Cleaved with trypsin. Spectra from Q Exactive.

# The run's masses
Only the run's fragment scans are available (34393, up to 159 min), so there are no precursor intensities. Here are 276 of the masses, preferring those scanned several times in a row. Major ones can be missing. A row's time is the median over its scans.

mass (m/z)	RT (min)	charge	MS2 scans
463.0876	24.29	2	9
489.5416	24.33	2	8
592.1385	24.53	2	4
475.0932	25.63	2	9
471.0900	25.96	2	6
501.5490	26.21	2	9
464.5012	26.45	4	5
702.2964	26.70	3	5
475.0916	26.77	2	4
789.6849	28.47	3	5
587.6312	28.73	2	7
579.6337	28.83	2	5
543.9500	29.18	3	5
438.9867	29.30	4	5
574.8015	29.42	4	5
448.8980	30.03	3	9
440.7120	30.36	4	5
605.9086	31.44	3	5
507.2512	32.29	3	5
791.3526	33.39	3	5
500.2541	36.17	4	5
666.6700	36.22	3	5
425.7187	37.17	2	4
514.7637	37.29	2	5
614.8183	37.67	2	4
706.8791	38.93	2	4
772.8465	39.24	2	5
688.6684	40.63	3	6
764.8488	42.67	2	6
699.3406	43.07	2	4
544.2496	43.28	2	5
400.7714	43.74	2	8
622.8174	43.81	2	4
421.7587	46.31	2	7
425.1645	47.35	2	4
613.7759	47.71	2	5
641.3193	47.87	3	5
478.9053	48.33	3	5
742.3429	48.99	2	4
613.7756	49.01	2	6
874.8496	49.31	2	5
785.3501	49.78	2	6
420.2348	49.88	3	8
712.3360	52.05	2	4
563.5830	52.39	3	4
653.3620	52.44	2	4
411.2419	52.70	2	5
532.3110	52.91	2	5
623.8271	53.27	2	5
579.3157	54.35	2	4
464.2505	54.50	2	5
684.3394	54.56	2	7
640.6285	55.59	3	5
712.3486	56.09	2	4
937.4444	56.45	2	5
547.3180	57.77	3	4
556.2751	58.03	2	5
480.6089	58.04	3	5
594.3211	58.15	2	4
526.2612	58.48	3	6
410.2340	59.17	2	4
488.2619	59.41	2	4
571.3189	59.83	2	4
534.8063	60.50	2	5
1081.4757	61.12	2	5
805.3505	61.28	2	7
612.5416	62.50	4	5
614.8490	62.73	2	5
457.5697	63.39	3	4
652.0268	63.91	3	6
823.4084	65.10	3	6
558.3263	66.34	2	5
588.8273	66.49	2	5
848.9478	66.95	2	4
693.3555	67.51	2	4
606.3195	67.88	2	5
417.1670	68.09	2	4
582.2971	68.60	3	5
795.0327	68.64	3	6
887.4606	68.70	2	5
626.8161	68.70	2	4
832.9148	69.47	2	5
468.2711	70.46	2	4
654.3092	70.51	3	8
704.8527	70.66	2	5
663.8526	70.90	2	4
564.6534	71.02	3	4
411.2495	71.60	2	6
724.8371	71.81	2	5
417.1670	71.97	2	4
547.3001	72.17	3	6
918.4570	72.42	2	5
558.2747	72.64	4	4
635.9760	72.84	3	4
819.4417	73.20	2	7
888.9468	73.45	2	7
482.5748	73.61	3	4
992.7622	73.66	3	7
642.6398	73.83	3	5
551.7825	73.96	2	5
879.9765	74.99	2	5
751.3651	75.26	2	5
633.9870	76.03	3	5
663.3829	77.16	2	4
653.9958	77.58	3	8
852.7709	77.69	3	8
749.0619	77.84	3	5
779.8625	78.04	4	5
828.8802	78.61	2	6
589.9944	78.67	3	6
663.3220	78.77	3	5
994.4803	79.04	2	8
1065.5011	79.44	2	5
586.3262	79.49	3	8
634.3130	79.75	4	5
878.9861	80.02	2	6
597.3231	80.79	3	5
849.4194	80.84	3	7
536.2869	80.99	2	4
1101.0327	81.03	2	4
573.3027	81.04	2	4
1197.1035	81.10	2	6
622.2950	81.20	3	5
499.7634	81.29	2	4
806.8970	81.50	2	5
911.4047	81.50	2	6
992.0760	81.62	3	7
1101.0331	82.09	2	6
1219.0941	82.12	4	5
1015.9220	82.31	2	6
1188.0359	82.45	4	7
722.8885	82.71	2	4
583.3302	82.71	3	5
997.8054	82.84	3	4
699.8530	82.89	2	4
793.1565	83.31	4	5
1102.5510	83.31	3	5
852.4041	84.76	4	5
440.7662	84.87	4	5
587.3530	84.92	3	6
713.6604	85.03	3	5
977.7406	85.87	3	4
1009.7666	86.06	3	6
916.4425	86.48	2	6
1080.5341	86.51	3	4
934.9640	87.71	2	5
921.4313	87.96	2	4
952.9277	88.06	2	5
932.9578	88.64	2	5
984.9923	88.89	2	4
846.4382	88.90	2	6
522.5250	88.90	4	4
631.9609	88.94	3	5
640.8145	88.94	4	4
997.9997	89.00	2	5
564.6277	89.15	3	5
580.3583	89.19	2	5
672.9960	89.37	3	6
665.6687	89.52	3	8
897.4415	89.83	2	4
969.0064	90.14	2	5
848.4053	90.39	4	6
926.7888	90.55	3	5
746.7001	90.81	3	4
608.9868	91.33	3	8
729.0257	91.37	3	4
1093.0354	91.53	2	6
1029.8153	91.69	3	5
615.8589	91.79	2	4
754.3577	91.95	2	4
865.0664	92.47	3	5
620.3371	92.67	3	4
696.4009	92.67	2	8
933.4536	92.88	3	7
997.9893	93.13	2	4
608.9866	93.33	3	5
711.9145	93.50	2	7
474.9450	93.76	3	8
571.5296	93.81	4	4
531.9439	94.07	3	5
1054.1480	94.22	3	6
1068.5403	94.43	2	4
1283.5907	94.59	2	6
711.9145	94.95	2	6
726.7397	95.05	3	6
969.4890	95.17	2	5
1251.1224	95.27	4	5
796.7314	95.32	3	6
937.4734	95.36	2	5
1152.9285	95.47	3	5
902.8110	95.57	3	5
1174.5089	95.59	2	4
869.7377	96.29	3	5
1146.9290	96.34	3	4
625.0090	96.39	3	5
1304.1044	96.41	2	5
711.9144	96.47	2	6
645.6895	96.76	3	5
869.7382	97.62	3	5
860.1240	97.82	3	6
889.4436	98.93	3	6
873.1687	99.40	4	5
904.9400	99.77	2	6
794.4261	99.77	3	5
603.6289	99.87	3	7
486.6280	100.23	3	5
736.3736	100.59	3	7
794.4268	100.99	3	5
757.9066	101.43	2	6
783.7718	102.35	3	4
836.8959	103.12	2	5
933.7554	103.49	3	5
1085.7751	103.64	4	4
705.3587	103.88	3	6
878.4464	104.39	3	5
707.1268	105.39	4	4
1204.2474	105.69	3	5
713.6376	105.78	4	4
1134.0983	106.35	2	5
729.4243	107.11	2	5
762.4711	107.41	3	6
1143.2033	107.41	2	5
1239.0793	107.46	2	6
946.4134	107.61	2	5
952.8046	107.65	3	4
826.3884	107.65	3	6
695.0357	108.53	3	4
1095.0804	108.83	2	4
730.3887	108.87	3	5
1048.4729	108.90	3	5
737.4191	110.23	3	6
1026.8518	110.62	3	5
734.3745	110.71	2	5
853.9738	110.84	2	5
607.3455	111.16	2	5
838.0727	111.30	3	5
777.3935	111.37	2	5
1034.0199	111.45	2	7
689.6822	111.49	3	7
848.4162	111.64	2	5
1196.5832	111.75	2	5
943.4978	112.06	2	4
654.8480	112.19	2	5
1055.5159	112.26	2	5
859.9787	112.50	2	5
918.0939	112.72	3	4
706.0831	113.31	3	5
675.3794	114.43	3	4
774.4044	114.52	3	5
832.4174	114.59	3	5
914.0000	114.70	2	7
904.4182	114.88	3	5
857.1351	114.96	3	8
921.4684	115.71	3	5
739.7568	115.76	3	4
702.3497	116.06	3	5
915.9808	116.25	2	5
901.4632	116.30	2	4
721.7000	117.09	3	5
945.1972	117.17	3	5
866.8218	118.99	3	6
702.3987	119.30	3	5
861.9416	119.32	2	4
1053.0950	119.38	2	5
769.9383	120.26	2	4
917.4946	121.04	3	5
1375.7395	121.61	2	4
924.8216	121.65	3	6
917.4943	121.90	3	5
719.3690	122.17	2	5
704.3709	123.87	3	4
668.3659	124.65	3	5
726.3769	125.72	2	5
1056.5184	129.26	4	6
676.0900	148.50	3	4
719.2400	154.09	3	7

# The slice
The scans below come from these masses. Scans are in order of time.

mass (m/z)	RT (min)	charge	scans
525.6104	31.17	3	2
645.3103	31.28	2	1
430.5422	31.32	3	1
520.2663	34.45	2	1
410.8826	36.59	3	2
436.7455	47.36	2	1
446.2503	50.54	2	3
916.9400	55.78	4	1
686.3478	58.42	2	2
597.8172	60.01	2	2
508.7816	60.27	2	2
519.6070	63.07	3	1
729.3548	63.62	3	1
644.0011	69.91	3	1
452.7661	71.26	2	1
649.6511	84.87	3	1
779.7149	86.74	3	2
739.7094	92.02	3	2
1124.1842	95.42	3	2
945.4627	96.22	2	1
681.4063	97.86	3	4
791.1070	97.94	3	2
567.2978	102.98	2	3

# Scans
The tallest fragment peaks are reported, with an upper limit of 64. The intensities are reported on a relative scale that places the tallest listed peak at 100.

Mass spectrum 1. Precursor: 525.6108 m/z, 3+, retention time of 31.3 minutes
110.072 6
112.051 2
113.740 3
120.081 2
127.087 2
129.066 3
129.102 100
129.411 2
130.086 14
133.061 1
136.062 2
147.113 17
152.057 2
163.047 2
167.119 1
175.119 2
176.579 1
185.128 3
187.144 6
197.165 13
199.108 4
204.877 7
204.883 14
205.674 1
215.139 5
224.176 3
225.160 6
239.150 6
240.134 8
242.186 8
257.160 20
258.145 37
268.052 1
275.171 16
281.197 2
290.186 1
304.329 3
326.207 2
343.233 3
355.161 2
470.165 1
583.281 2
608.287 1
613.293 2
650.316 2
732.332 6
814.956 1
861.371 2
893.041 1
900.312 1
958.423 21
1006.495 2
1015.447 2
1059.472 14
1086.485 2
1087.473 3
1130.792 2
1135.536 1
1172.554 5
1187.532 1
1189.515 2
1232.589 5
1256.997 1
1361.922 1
Call: KLTPEERAPYDQK (high)
Ion assignments:
147.113 → y1
275.171 → y2
650.316 → y5
1006.495 → y8
1135.536 → y9
1232.589 → y10
242.186 → b2
343.233 → b3
129.102 → y1-H2O
130.086 → y1-NH3
257.160 → y2-H2O
258.145 → y2-NH3
608.287 → y10-NH3²⁺
224.176 → b2-H2O
225.160 → b2-NH3
326.207 → b3-NH3
583.281 → internal PEERA

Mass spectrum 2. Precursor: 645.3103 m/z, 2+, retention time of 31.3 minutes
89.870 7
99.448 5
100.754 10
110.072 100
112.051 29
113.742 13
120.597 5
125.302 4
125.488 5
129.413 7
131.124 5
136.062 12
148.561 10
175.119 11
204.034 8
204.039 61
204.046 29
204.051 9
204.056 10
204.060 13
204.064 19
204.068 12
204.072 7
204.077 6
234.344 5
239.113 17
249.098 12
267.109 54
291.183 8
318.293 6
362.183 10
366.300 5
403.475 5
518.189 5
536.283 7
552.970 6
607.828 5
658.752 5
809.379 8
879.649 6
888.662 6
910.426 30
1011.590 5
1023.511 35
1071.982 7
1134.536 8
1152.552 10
Call: HELTGSEYPTR (high)
Ion assignments:
175.119 → y1
536.283 → y4
809.379 → y7
910.426 → y8
1023.511 → y9
1152.552 → y10
267.109 → b2
1134.536 → y10-H2O
249.098 → b2-H2O
362.183 → b3-H2O
239.113 → a2
110.072 → imm. H

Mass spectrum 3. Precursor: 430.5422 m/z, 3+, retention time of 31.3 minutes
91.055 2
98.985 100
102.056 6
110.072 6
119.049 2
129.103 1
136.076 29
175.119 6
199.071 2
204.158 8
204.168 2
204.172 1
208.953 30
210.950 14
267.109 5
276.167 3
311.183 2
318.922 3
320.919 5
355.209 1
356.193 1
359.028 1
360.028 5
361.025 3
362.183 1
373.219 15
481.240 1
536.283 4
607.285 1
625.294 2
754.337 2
The same neutral mass as scan 2, in a different charge state and at about the same time. Shared peaks include scan 2's b2, y1 and y4.
Call: HELTGSEYPTR (high)
Ion assignments:
175.119 → y1
276.167 → y2
373.219 → y3
536.283 → y4
267.109 → b2
481.240 → b4
625.294 → b6
754.337 → b7
355.209 → y3-H2O
356.193 → y3-NH3
362.183 → b3-H2O
607.285 → b6-H2O
102.056 → imm. E
110.072 → imm. H
136.076 → imm. Y

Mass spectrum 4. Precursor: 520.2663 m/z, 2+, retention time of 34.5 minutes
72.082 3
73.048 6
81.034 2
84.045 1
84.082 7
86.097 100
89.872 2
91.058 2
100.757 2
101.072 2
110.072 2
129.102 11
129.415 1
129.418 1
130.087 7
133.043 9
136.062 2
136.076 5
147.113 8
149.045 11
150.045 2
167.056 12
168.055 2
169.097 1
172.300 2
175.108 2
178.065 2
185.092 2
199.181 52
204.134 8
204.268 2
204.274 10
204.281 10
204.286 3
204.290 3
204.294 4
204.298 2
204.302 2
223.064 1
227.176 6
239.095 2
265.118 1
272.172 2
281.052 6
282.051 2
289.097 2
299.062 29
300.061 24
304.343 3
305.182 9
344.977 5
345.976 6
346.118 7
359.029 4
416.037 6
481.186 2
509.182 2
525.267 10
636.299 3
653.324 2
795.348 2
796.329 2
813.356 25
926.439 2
Call: LIC(cam)QGYTGK (high)
Ion assignments:
147.113 → y1
204.134 → y2
305.182 → y3
525.267 → y5
653.324 → y6
813.356 → y7
926.439 → y8
227.176 → b2
129.102 → y1-H2O
130.087 → y1-NH3
636.299 → y6-NH3
795.348 → y7-H2O
796.329 → y7-NH3
199.181 → a2
265.118 → internal YT
289.097 → internal C(cam)Q
346.118 → internal C(cam)QG
509.182 → internal C(cam)QGY
84.045 → imm. Q-NH3
84.082 → imm. K-NH3
86.097 → imm. L/I
101.072 → imm. Q
133.043 → imm. C(cam)
136.076 → imm. Y

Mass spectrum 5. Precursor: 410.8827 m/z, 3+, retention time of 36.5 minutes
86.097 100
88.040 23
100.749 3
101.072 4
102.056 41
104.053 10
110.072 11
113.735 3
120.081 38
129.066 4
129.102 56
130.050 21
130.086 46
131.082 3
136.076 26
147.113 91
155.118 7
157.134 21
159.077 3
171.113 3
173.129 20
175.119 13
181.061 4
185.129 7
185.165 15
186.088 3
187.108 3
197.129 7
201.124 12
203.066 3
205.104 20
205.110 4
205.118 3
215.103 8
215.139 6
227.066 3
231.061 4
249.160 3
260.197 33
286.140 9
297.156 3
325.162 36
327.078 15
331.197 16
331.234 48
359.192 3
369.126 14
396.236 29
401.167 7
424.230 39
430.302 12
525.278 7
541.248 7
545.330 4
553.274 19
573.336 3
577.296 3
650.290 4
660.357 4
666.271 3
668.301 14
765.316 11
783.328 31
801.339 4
Call: EGRVEDDVALK (high)
Ion assignments:
147.113 → y1
260.197 → y2
331.234 → y3
430.302 → y4
545.330 → y5
660.357 → y6
801.339 → b7
129.102 → y1-H2O
130.086 → y1-NH3
325.162 → b3-H2O
424.230 → b4-H2O
553.274 → b5-H2O
668.301 → b6-H2O
783.328 → b7-H2O
102.056 → a1
159.077 → a2
157.134 → internal AL-CO
171.113 → internal VA
185.129 → internal AL
187.108 → internal DV-CO
203.066 → internal DD-CO
215.103 → internal DV
231.061 → internal DD
286.140 → internal DVA
401.167 → internal DDVA
86.097 → imm. L/I
88.040 → imm. D

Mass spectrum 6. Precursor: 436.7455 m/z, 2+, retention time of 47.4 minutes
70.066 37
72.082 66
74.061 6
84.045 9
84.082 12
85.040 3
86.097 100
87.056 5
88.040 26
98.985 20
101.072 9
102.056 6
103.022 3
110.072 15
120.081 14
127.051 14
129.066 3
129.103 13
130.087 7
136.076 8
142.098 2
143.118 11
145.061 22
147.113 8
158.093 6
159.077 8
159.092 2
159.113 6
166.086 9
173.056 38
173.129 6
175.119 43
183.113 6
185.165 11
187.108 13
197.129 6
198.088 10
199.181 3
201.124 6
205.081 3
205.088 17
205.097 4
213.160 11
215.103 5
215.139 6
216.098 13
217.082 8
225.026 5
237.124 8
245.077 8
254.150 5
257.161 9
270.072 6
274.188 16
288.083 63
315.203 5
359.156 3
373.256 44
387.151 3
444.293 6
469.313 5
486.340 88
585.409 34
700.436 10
Call: DGDVLVVR (high)
Ion assignments:
175.119 → y1
274.188 → y2
373.256 → y3
486.340 → y4
585.409 → y5
700.436 → y6
173.056 → b2
288.083 → b3
387.151 → b4
158.093 → y1-NH3
257.161 → y2-NH3
469.313 → y4-NH3
270.072 → b3-H2O
88.040 → a1
145.061 → a2
359.156 → a4
185.165 → internal VL-CO
187.108 → internal DV-CO
213.160 → internal VL
215.103 → internal DV
72.082 → imm. V
86.097 → imm. L/I

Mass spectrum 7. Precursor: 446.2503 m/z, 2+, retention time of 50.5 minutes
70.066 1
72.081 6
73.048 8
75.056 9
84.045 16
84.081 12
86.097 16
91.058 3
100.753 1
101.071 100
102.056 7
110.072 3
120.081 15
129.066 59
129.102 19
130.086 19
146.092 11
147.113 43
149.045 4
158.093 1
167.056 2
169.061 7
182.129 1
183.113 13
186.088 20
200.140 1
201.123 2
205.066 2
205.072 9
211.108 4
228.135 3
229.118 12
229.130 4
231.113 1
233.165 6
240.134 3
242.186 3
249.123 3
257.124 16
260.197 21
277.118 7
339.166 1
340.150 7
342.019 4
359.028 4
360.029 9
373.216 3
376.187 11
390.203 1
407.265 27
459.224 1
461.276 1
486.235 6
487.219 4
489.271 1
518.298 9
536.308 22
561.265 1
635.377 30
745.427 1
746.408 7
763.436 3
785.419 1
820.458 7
Call: AGQVEFLK (high)
Ion assignments:
147.113 → y1
260.197 → y2
407.265 → y3
536.308 → y4
635.377 → y5
763.436 → y6
820.458 → y7
129.066 → b2
257.124 → b3
129.102 → y1-H2O
130.086 → y1-NH3
242.186 → y2-H2O
518.298 → y4-H2O
745.427 → y6-H2O
746.408 → y6-NH3
373.216 → y6-H2O²⁺
339.166 → b4-NH3
101.071 → a2
229.130 → a3
158.093 → internal GQ-CO
186.088 → internal GQ
200.140 → internal QV-CO
201.123 → internal VE-CO
211.108 → internal VE-H2O
228.135 → internal QV
229.118 → internal VE
249.123 → internal EF-CO
277.118 → internal EF
376.187 → internal VEF
390.203 → internal EFL
489.271 → internal VEFL
72.081 → imm. V
84.045 → imm. E-H2O
84.081 → imm. K-NH3
86.097 → imm. L/I
102.056 → imm. E
120.081 → imm. F

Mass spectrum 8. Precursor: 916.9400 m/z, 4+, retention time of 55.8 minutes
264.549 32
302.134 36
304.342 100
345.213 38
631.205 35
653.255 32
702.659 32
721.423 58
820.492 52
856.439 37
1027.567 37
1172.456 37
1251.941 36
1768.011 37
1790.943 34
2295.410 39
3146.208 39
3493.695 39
Call: TEAESSEEEEDKEETPKPSPDADTVIVFTKPTK at M+1 (low)
Ion assignments:
345.213 → y3
721.423 → y6
820.492 → y7
302.134 → b3

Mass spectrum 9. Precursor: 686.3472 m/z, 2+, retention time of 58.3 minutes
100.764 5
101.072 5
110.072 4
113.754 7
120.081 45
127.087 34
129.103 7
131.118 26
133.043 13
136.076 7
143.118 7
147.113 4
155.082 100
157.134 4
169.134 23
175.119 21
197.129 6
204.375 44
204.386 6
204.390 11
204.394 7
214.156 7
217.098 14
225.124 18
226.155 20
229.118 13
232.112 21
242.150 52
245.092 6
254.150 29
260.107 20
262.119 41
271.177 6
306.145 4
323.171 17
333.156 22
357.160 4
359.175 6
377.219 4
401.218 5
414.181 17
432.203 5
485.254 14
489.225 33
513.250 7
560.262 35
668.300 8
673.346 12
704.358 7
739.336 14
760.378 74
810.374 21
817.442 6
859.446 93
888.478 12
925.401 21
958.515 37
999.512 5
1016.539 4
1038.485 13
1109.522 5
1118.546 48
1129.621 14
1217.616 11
Call: GPVC(cam)VVSIAGPC(cam)R (high)
Ion assignments:
175.119 → y1
432.203 → y3
489.225 → y4
560.262 → y5
673.346 → y6
760.378 → y7
859.446 → y8
958.515 → y9
1118.546 → y10
1217.616 → y11
155.082 → b2
254.150 → b3
414.181 → b4
513.250 → b5
127.087 → a2
226.155 → a3
485.254 → a5
169.134 → internal PV-CO
197.129 → internal PV
232.112 → internal VC(cam)-CO
242.150 → internal IAG
260.107 → internal VC(cam)
357.160 → internal PVC(cam)
359.175 → internal VC(cam)V
133.043 → imm. C(cam)

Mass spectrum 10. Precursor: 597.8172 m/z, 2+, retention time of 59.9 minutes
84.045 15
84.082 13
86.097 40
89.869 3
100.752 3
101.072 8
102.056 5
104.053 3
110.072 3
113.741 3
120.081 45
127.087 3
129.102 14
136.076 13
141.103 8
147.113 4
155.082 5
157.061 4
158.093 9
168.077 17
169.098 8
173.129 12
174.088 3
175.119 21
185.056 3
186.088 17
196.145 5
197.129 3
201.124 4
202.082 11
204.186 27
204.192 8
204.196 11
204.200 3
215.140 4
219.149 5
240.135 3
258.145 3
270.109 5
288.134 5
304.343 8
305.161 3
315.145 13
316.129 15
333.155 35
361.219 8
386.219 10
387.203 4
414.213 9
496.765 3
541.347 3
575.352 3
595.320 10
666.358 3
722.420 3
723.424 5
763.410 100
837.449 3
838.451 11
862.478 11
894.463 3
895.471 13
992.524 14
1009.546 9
Call: QGFVPAAYVSR (high)
Ion assignments:
175.119 → y1
361.219 → y3
595.320 → y5
666.358 → y6
763.410 → y7
862.478 → y8
1009.546 → y9
186.088 → b2
333.155 → b3
992.524 → y9-NH3
496.765 → y9-NH3²⁺
168.077 → b2-H2O
315.145 → b3-H2O
316.129 → b3-NH3
414.213 → b4-H2O
101.072 → a1
158.093 → a2
305.161 → a3
141.103 → internal PA-CO
169.098 → internal PA
197.129 → internal VP
240.135 → internal PAA
84.045 → imm. Q-NH3
120.081 → imm. F
136.076 → imm. Y

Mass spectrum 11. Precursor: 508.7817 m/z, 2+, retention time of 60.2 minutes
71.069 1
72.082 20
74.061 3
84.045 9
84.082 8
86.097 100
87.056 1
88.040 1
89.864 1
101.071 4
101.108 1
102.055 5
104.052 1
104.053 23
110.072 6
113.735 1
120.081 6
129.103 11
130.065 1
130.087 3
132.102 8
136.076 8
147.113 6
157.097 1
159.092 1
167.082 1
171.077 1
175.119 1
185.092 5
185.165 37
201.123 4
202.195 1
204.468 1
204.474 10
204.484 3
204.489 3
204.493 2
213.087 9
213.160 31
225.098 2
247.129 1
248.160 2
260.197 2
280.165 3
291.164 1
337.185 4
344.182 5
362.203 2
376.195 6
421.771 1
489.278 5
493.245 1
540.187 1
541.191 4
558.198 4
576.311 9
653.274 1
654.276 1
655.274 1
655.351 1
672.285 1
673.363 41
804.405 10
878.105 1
Call: LVMPSLGSGR (high)
Ion assignments:
175.119 → y1
376.195 → y4
489.278 → y5
576.311 → y6
673.363 → y7
337.185 → y7²⁺
804.405 → y8
213.160 → b2
655.351 → y7-H2O
185.165 → a2
157.097 → internal PS-CO
167.082 → internal PS-H2O
185.092 → internal PS
201.123 → internal SL
72.082 → imm. V
86.097 → imm. L/I
104.053 → imm. M

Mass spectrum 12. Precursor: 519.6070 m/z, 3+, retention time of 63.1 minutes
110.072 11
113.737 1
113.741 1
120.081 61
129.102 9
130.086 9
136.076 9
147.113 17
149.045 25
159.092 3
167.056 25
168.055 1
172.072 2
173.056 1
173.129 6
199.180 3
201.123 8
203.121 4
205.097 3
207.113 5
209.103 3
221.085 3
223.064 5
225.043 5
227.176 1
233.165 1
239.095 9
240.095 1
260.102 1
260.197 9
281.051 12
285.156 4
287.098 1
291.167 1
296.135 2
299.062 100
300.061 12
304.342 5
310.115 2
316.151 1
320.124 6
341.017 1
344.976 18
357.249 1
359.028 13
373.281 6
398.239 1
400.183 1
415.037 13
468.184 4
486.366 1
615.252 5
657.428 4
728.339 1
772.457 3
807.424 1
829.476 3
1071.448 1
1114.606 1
Call: FSAHGDLGDGNILLK (high)
Ion assignments:
147.113 → y1
260.197 → y2
373.281 → y3
486.366 → y4
657.428 → y6
772.457 → y7
829.476 → y8
1114.606 → y11
615.252 → b6
728.339 → b7
1071.448 → b11
129.102 → y1-H2O
130.086 → y1-NH3
207.113 → a2
285.156 → internal GNI
287.098 → internal DGN
296.135 → internal SAH
310.115 → internal HGD
398.239 → internal GNIL
400.183 → internal DGNI
110.072 → imm. H
120.081 → imm. F

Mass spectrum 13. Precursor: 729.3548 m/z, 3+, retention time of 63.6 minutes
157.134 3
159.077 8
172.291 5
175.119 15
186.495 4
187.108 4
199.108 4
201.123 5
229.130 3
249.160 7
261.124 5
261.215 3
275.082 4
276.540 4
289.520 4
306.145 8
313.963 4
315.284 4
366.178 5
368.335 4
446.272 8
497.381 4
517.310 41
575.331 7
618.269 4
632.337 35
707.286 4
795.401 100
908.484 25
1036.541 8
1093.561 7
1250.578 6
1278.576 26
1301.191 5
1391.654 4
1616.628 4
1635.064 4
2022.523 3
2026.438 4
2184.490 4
Call: TGFIRPTC(cam)C(cam)GGAIYDATVAR (high)
Ion assignments:
175.119 → y1
446.272 → y4
517.310 → y5
632.337 → y6
795.401 → y7
908.484 → y8
1036.541 → y10
1093.561 → y11
159.077 → b2
306.145 → b3
575.331 → b5
1278.576 → b12
1391.654 → b13
229.130 → y2-NH3
1250.578 → a12
199.108 → internal PT
201.123 → internal TV
275.082 → internal C(cam)GG

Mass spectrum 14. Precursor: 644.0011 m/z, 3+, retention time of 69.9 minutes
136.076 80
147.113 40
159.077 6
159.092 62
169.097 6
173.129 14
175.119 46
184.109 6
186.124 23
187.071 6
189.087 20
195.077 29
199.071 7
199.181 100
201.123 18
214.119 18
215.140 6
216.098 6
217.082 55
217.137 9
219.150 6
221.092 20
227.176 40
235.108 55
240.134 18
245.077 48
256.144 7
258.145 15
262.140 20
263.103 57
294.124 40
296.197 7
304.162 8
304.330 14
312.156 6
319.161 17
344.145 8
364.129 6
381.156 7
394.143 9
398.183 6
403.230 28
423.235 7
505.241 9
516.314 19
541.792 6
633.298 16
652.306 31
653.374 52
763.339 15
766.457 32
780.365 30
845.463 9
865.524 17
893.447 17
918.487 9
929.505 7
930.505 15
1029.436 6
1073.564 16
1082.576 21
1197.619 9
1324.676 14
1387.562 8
Call: LLSEYGANGC(cam)VIHLVER (high)
Ion assignments:
175.119 → y1
304.162 → y2
403.230 → y3
516.314 → y4
653.374 → y5
766.457 → y6
865.524 → y7
1082.576 → y9
541.792 → y9²⁺
1324.676 → y12
227.176 → b2
296.197 → b3-H2O
199.181 → a2
136.076 → imm. Y
Another precursor seems to contribute: NPWGNEREWEGAWGDK (3+, m/z 644.29): y1 147.113, y2 262.140, y3 319.161, b3 398.183, y4 505.241, y6 633.298

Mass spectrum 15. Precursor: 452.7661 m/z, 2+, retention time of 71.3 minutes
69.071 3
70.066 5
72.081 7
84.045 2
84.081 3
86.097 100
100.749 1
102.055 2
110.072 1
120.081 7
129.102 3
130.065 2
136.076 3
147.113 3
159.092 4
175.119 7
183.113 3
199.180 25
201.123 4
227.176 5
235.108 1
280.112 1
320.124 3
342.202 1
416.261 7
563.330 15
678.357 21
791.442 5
Call: ILDFGIAR (low); else ILDFGLAR (low)
Mass alone cannot separate the I and L versions.
Ion assignments, taking the likeliest candidate:
175.119 → y1
416.261 → y4
563.330 → y5
678.357 → y6
791.442 → y7
227.176 → b2
342.202 → b3
199.180 → a2
320.124 → internal DFG
86.097 → imm. L/I
120.081 → imm. F

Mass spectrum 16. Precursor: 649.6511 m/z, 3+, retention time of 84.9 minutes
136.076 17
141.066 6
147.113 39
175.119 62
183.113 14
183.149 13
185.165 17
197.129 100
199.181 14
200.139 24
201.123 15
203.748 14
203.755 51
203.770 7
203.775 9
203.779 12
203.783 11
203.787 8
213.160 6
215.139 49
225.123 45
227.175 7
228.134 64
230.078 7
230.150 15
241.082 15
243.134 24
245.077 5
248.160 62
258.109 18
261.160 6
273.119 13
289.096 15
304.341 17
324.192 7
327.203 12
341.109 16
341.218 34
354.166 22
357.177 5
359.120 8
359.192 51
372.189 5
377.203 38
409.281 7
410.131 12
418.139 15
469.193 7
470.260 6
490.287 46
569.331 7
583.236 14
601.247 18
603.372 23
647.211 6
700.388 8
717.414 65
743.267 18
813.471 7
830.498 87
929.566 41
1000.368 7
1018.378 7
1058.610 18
Call: ELEDNC(cam)QEVLNLIETK (high)
Ion assignments:
147.113 → y1
248.160 → y2
377.203 → y3
490.287 → y4
603.372 → y5
717.414 → y6
830.498 → y7
929.566 → y8
1058.610 → y9
243.134 → b2
601.247 → b5
1018.378 → b8
230.150 → y2-H2O
359.192 → y3-H2O
700.388 → y6-NH3
813.471 → y7-NH3
225.123 → b2-H2O
354.166 → b3-H2O
469.193 → b4-H2O
583.236 → b5-H2O
743.267 → b6-H2O
1000.368 → b8-H2O
215.139 → a2
185.165 → internal VL-CO
199.181 → internal LI-CO
200.139 → internal LN-CO
213.160 → internal VL
227.175 → internal LI
228.134 → internal LN
230.078 → internal DN
245.077 → internal ED
258.109 → internal QE
289.096 → internal C(cam)Q
327.203 → internal VLN
341.109 → internal EDN-H2O
341.218 → internal LNL
357.177 → internal QEV
359.120 → internal EDN
418.139 → internal C(cam)QE
470.260 → internal QEVL

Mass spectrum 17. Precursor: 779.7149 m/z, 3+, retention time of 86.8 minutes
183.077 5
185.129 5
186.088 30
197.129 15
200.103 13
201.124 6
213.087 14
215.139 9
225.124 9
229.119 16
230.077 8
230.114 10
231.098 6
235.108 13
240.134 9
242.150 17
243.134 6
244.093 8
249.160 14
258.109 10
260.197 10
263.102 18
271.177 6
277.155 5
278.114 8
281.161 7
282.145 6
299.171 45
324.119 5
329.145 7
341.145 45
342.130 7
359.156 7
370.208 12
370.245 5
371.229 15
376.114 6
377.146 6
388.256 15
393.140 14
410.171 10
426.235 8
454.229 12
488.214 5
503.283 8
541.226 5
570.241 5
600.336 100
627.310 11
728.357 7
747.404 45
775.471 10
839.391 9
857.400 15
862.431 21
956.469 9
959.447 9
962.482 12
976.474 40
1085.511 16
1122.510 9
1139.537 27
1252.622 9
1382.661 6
Call: NALAQETEVELYNDFPDQIK (high)
Ion assignments:
260.197 → y2
388.256 → y3
503.283 → y4
600.336 → y5
747.404 → y6
862.431 → y7
976.474 → y8
1139.537 → y9
1252.622 → y10
186.088 → b2
299.171 → b3
370.208 → b4
627.310 → b6
728.357 → b7
857.400 → b8
956.469 → b9
1085.511 → b10
370.245 → y3-H2O
371.229 → y3-NH3
959.447 → y8-NH3
1122.510 → y9-NH3
281.161 → b3-H2O
282.145 → b3-NH3
839.391 → b8-H2O
271.177 → a3
185.129 → internal AL
200.103 → internal AQ
201.124 → internal EV-CO
213.087 → internal PD
215.139 → internal EL-CO
225.124 → internal EL-H2O
229.119 → internal EV
230.077 → internal ND
230.114 → internal QE-CO
231.098 → internal ET
235.108 → internal DF-CO
242.150 → internal QI
243.134 → internal EL
244.093 → internal DQ
249.160 → internal LY-CO
258.109 → internal QE
263.102 → internal DF
277.155 → internal LY
278.114 → internal YN
329.145 → internal AQE
341.145 → internal PDQ
359.156 → internal QET
377.146 → internal NDF
393.140 → internal YND
454.229 → internal PDQI
488.214 → internal FPDQ

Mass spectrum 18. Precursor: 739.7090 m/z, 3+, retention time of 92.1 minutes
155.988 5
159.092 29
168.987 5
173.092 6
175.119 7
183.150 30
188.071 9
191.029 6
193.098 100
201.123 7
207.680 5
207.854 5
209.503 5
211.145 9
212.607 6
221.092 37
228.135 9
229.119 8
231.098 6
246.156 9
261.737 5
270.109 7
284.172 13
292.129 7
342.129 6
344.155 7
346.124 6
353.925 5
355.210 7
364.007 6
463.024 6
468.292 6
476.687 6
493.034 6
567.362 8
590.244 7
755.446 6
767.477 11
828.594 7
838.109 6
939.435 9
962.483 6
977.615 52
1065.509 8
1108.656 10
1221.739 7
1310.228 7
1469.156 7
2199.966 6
Call: not identified

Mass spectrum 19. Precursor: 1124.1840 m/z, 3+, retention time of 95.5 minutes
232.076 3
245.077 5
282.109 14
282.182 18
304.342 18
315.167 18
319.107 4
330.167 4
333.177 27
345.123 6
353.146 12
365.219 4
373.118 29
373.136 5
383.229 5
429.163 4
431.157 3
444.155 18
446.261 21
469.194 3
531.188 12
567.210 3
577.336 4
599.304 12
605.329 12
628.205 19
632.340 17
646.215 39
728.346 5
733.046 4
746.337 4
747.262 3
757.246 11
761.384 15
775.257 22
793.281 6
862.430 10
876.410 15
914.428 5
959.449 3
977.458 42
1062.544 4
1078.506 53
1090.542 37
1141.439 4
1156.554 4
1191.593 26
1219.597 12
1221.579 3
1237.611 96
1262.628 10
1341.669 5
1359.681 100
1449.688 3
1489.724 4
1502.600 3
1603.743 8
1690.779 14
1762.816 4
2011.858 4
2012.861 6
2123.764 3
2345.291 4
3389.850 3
Call: KSELFQEDLFPDC(cam)ASDEPALTTDEWLEGK (high)
Ion assignments:
333.177 → y3
446.261 → y4
632.340 → y5
761.384 → y6
876.410 → y7
1078.506 → y9
1191.593 → y10
1262.628 → y11
1359.681 → y12
1603.743 → y14
1690.779 → y15
605.329 → b5
862.430 → b7
977.458 → b8
1090.542 → b9
1237.611 → b10
1449.688 → b12
2011.858 → b17
315.167 → y3-H2O
1341.669 → y12-H2O
959.449 → b8-H2O
1219.597 → b10-H2O
577.336 → a5
1062.544 → a9
232.076 → internal C(cam)A
245.077 → internal ED
282.182 → internal PAL
319.107 → internal C(cam)AS
330.167 → internal SEL
373.118 → internal PDC(cam)
373.136 → internal QED
383.229 → internal PALT
429.163 → internal SDEP
431.157 → internal DEW
444.155 → internal PDC(cam)A
531.188 → internal PDC(cam)AS
599.304 → internal PALTTD
646.215 → internal PDC(cam)ASD
2012.861 → b17+i

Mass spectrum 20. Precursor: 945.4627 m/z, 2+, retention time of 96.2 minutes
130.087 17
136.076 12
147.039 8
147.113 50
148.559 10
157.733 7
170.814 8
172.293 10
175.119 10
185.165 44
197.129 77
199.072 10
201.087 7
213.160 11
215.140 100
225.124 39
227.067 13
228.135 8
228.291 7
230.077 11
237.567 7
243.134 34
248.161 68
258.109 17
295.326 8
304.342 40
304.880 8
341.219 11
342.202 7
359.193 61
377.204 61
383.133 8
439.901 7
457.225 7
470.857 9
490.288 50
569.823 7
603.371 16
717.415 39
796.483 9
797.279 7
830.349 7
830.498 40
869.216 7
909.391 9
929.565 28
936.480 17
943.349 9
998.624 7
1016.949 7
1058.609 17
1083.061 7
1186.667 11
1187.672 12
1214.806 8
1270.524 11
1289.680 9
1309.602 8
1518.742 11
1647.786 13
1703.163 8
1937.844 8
Relative to scan 16, the neutral mass is about 57.02 Da lighter. Shared peaks include that scan's y2, y3, y4, y5, y6, y7, y8 and y9.
Call: ELEDNCQEVLNLIETK (high)
Ion assignments:
147.113 → y1
248.161 → y2
377.204 → y3
490.288 → y4
603.371 → y5
717.415 → y6
830.498 → y7
929.565 → y8
1058.609 → y9
1186.667 → y10
1289.680 → y11
1518.742 → y13
1647.786 → y14
243.134 → b2
130.087 → y1-NH3
359.193 → y3-H2O
225.124 → b2-H2O
943.349 → b8-H2O
1270.524 → b11-NH3
215.140 → a2
185.165 → internal VL-CO
213.160 → internal VL
228.135 → internal LN
230.077 → internal DN
258.109 → internal QE
341.219 → internal LNL
342.202 → internal EVL
1187.672 → y10+i

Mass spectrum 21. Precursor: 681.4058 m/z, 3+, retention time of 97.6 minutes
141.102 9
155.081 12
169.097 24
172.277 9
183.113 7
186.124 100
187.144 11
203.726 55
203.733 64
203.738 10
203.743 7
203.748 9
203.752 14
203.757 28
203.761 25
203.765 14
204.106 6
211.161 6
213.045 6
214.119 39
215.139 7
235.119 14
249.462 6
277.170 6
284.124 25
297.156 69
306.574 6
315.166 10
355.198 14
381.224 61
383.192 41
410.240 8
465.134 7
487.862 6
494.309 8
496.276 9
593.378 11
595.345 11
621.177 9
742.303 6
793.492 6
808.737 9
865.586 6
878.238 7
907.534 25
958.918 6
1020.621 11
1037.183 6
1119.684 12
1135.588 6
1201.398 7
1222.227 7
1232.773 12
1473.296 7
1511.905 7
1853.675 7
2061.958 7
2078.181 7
Call: NVTIPGEVIVLNSIVLPHK (high)
Ion assignments:
381.224 → y3
494.309 → y4
593.378 → y5
793.492 → y7
907.534 → y8
1020.621 → y9
1119.684 → y10
1232.773 → y11
214.119 → b2
315.166 → b3
297.156 → b3-H2O
410.240 → b4-H2O
186.124 → a2
284.124 → internal PGE
383.192 → internal PGEV
496.276 → internal PGEVI
595.345 → internal PGEVIV

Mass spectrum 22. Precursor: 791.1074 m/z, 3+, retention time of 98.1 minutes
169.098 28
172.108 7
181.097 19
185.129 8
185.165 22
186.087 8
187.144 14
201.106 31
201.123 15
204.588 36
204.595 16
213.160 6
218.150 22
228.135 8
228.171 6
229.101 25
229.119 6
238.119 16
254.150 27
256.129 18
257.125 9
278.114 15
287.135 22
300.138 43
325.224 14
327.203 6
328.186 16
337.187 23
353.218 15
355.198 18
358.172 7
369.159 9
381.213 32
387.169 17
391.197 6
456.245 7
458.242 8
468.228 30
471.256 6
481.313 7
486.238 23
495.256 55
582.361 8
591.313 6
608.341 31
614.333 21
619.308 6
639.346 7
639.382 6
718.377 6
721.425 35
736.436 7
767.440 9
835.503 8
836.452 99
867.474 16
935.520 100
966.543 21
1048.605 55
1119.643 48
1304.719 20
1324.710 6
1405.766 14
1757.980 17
Call: MPASVKPGVVTGQALVDLLNYAK (high)
Ion assignments:
218.150 → y2
381.213 → y3
495.256 → y4
608.341 → y5
721.425 → y6
836.452 → y7
935.520 → y8
1048.605 → y9
1119.643 → y10
1304.719 → y12
1405.766 → y13
1757.980 → y17
229.101 → b2
300.138 → b3
387.169 → b4
486.238 → b5
614.333 → b6
867.474 → b9
966.543 → b10
201.123 → y2-NH3
591.313 → y5-NH3
369.159 → b4-H2O
468.228 → b5-H2O
201.106 → a2
458.242 → a5
169.098 → internal PA
185.129 → internal AL
185.165 → internal LV-CO
186.087 → internal GQ
213.160 → internal LV
228.135 → internal LN
228.171 → internal VK
229.119 → internal DL
238.119 → internal PAS-H2O
254.150 → internal PGV
256.129 → internal PAS
257.125 → internal GQA
278.114 → internal NY
287.135 → internal TGQ
325.224 → internal VKP
328.186 → internal LVD
353.218 → internal PGVV
355.198 → internal PASV
358.172 → internal TGQA
391.197 → internal LNY
456.245 → internal DLLN

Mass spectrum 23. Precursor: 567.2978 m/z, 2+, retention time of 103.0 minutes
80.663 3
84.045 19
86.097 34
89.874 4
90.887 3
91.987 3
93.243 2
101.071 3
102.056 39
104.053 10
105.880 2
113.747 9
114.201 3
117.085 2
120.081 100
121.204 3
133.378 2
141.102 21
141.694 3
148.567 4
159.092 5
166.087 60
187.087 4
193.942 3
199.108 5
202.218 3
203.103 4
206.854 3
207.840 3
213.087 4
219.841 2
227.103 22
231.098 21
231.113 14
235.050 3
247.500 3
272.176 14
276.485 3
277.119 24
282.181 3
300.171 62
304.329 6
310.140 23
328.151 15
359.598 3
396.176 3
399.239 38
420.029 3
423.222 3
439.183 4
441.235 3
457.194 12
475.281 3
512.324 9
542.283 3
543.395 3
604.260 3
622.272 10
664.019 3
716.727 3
Call: LWVLPETEF (fairly high)
Ion assignments:
166.087 → y1
396.176 → y3
622.272 → y5
300.171 → b2
399.239 → b3
512.324 → b4
277.119 → y2-H2O
604.260 → y5-H2O
272.176 → a2
199.108 → internal PE-CO
203.103 → internal ET-CO
213.087 → internal ET-H2O
227.103 → internal PE
231.098 → internal ET
310.140 → internal PET-H2O
328.151 → internal PET
441.235 → internal LPET
457.194 → internal PETE
84.045 → imm. E-H2O
86.097 → imm. L/I
102.056 → imm. E
120.081 → imm. F
159.092 → imm. W

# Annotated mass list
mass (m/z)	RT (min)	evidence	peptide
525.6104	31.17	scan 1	KLTPEERAPYDQK
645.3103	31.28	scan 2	HELTGSEYPTR
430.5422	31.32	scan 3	HELTGSEYPTR
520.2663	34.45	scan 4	LIC(cam)QGYTGK
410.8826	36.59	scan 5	EGRVEDDVALK
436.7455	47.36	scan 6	DGDVLVVR
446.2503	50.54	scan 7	AGQVEFLK
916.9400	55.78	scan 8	TEAESSEEEEDKEETPKPSPDADTVIVFTKPTK at M+1 (uncertain)
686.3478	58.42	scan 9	GPVC(cam)VVSIAGPC(cam)R
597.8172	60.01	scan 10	QGFVPAAYVSR
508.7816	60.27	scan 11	LVMPSLGSGR
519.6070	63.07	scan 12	FSAHGDLGDGNILLK
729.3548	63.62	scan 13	TGFIRPTC(cam)C(cam)GGAIYDATVAR
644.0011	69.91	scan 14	LLSEYGANGC(cam)VIHLVER
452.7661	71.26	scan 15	ILDFGIAR (I or L uncertain)
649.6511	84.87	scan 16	ELEDNC(cam)QEVLNLIETK
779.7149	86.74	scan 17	NALAQETEVELYNDFPDQIK
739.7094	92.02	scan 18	unassigned
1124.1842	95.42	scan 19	KSELFQEDLFPDC(cam)ASDEPALTTDEWLEGK
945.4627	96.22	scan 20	ELEDNCQEVLNLIETK
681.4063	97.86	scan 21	NVTIPGEVIVLNSIVLPHK
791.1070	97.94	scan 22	MPASVKPGVVTGQALVDLLNYAK
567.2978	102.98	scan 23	LWVLPETEF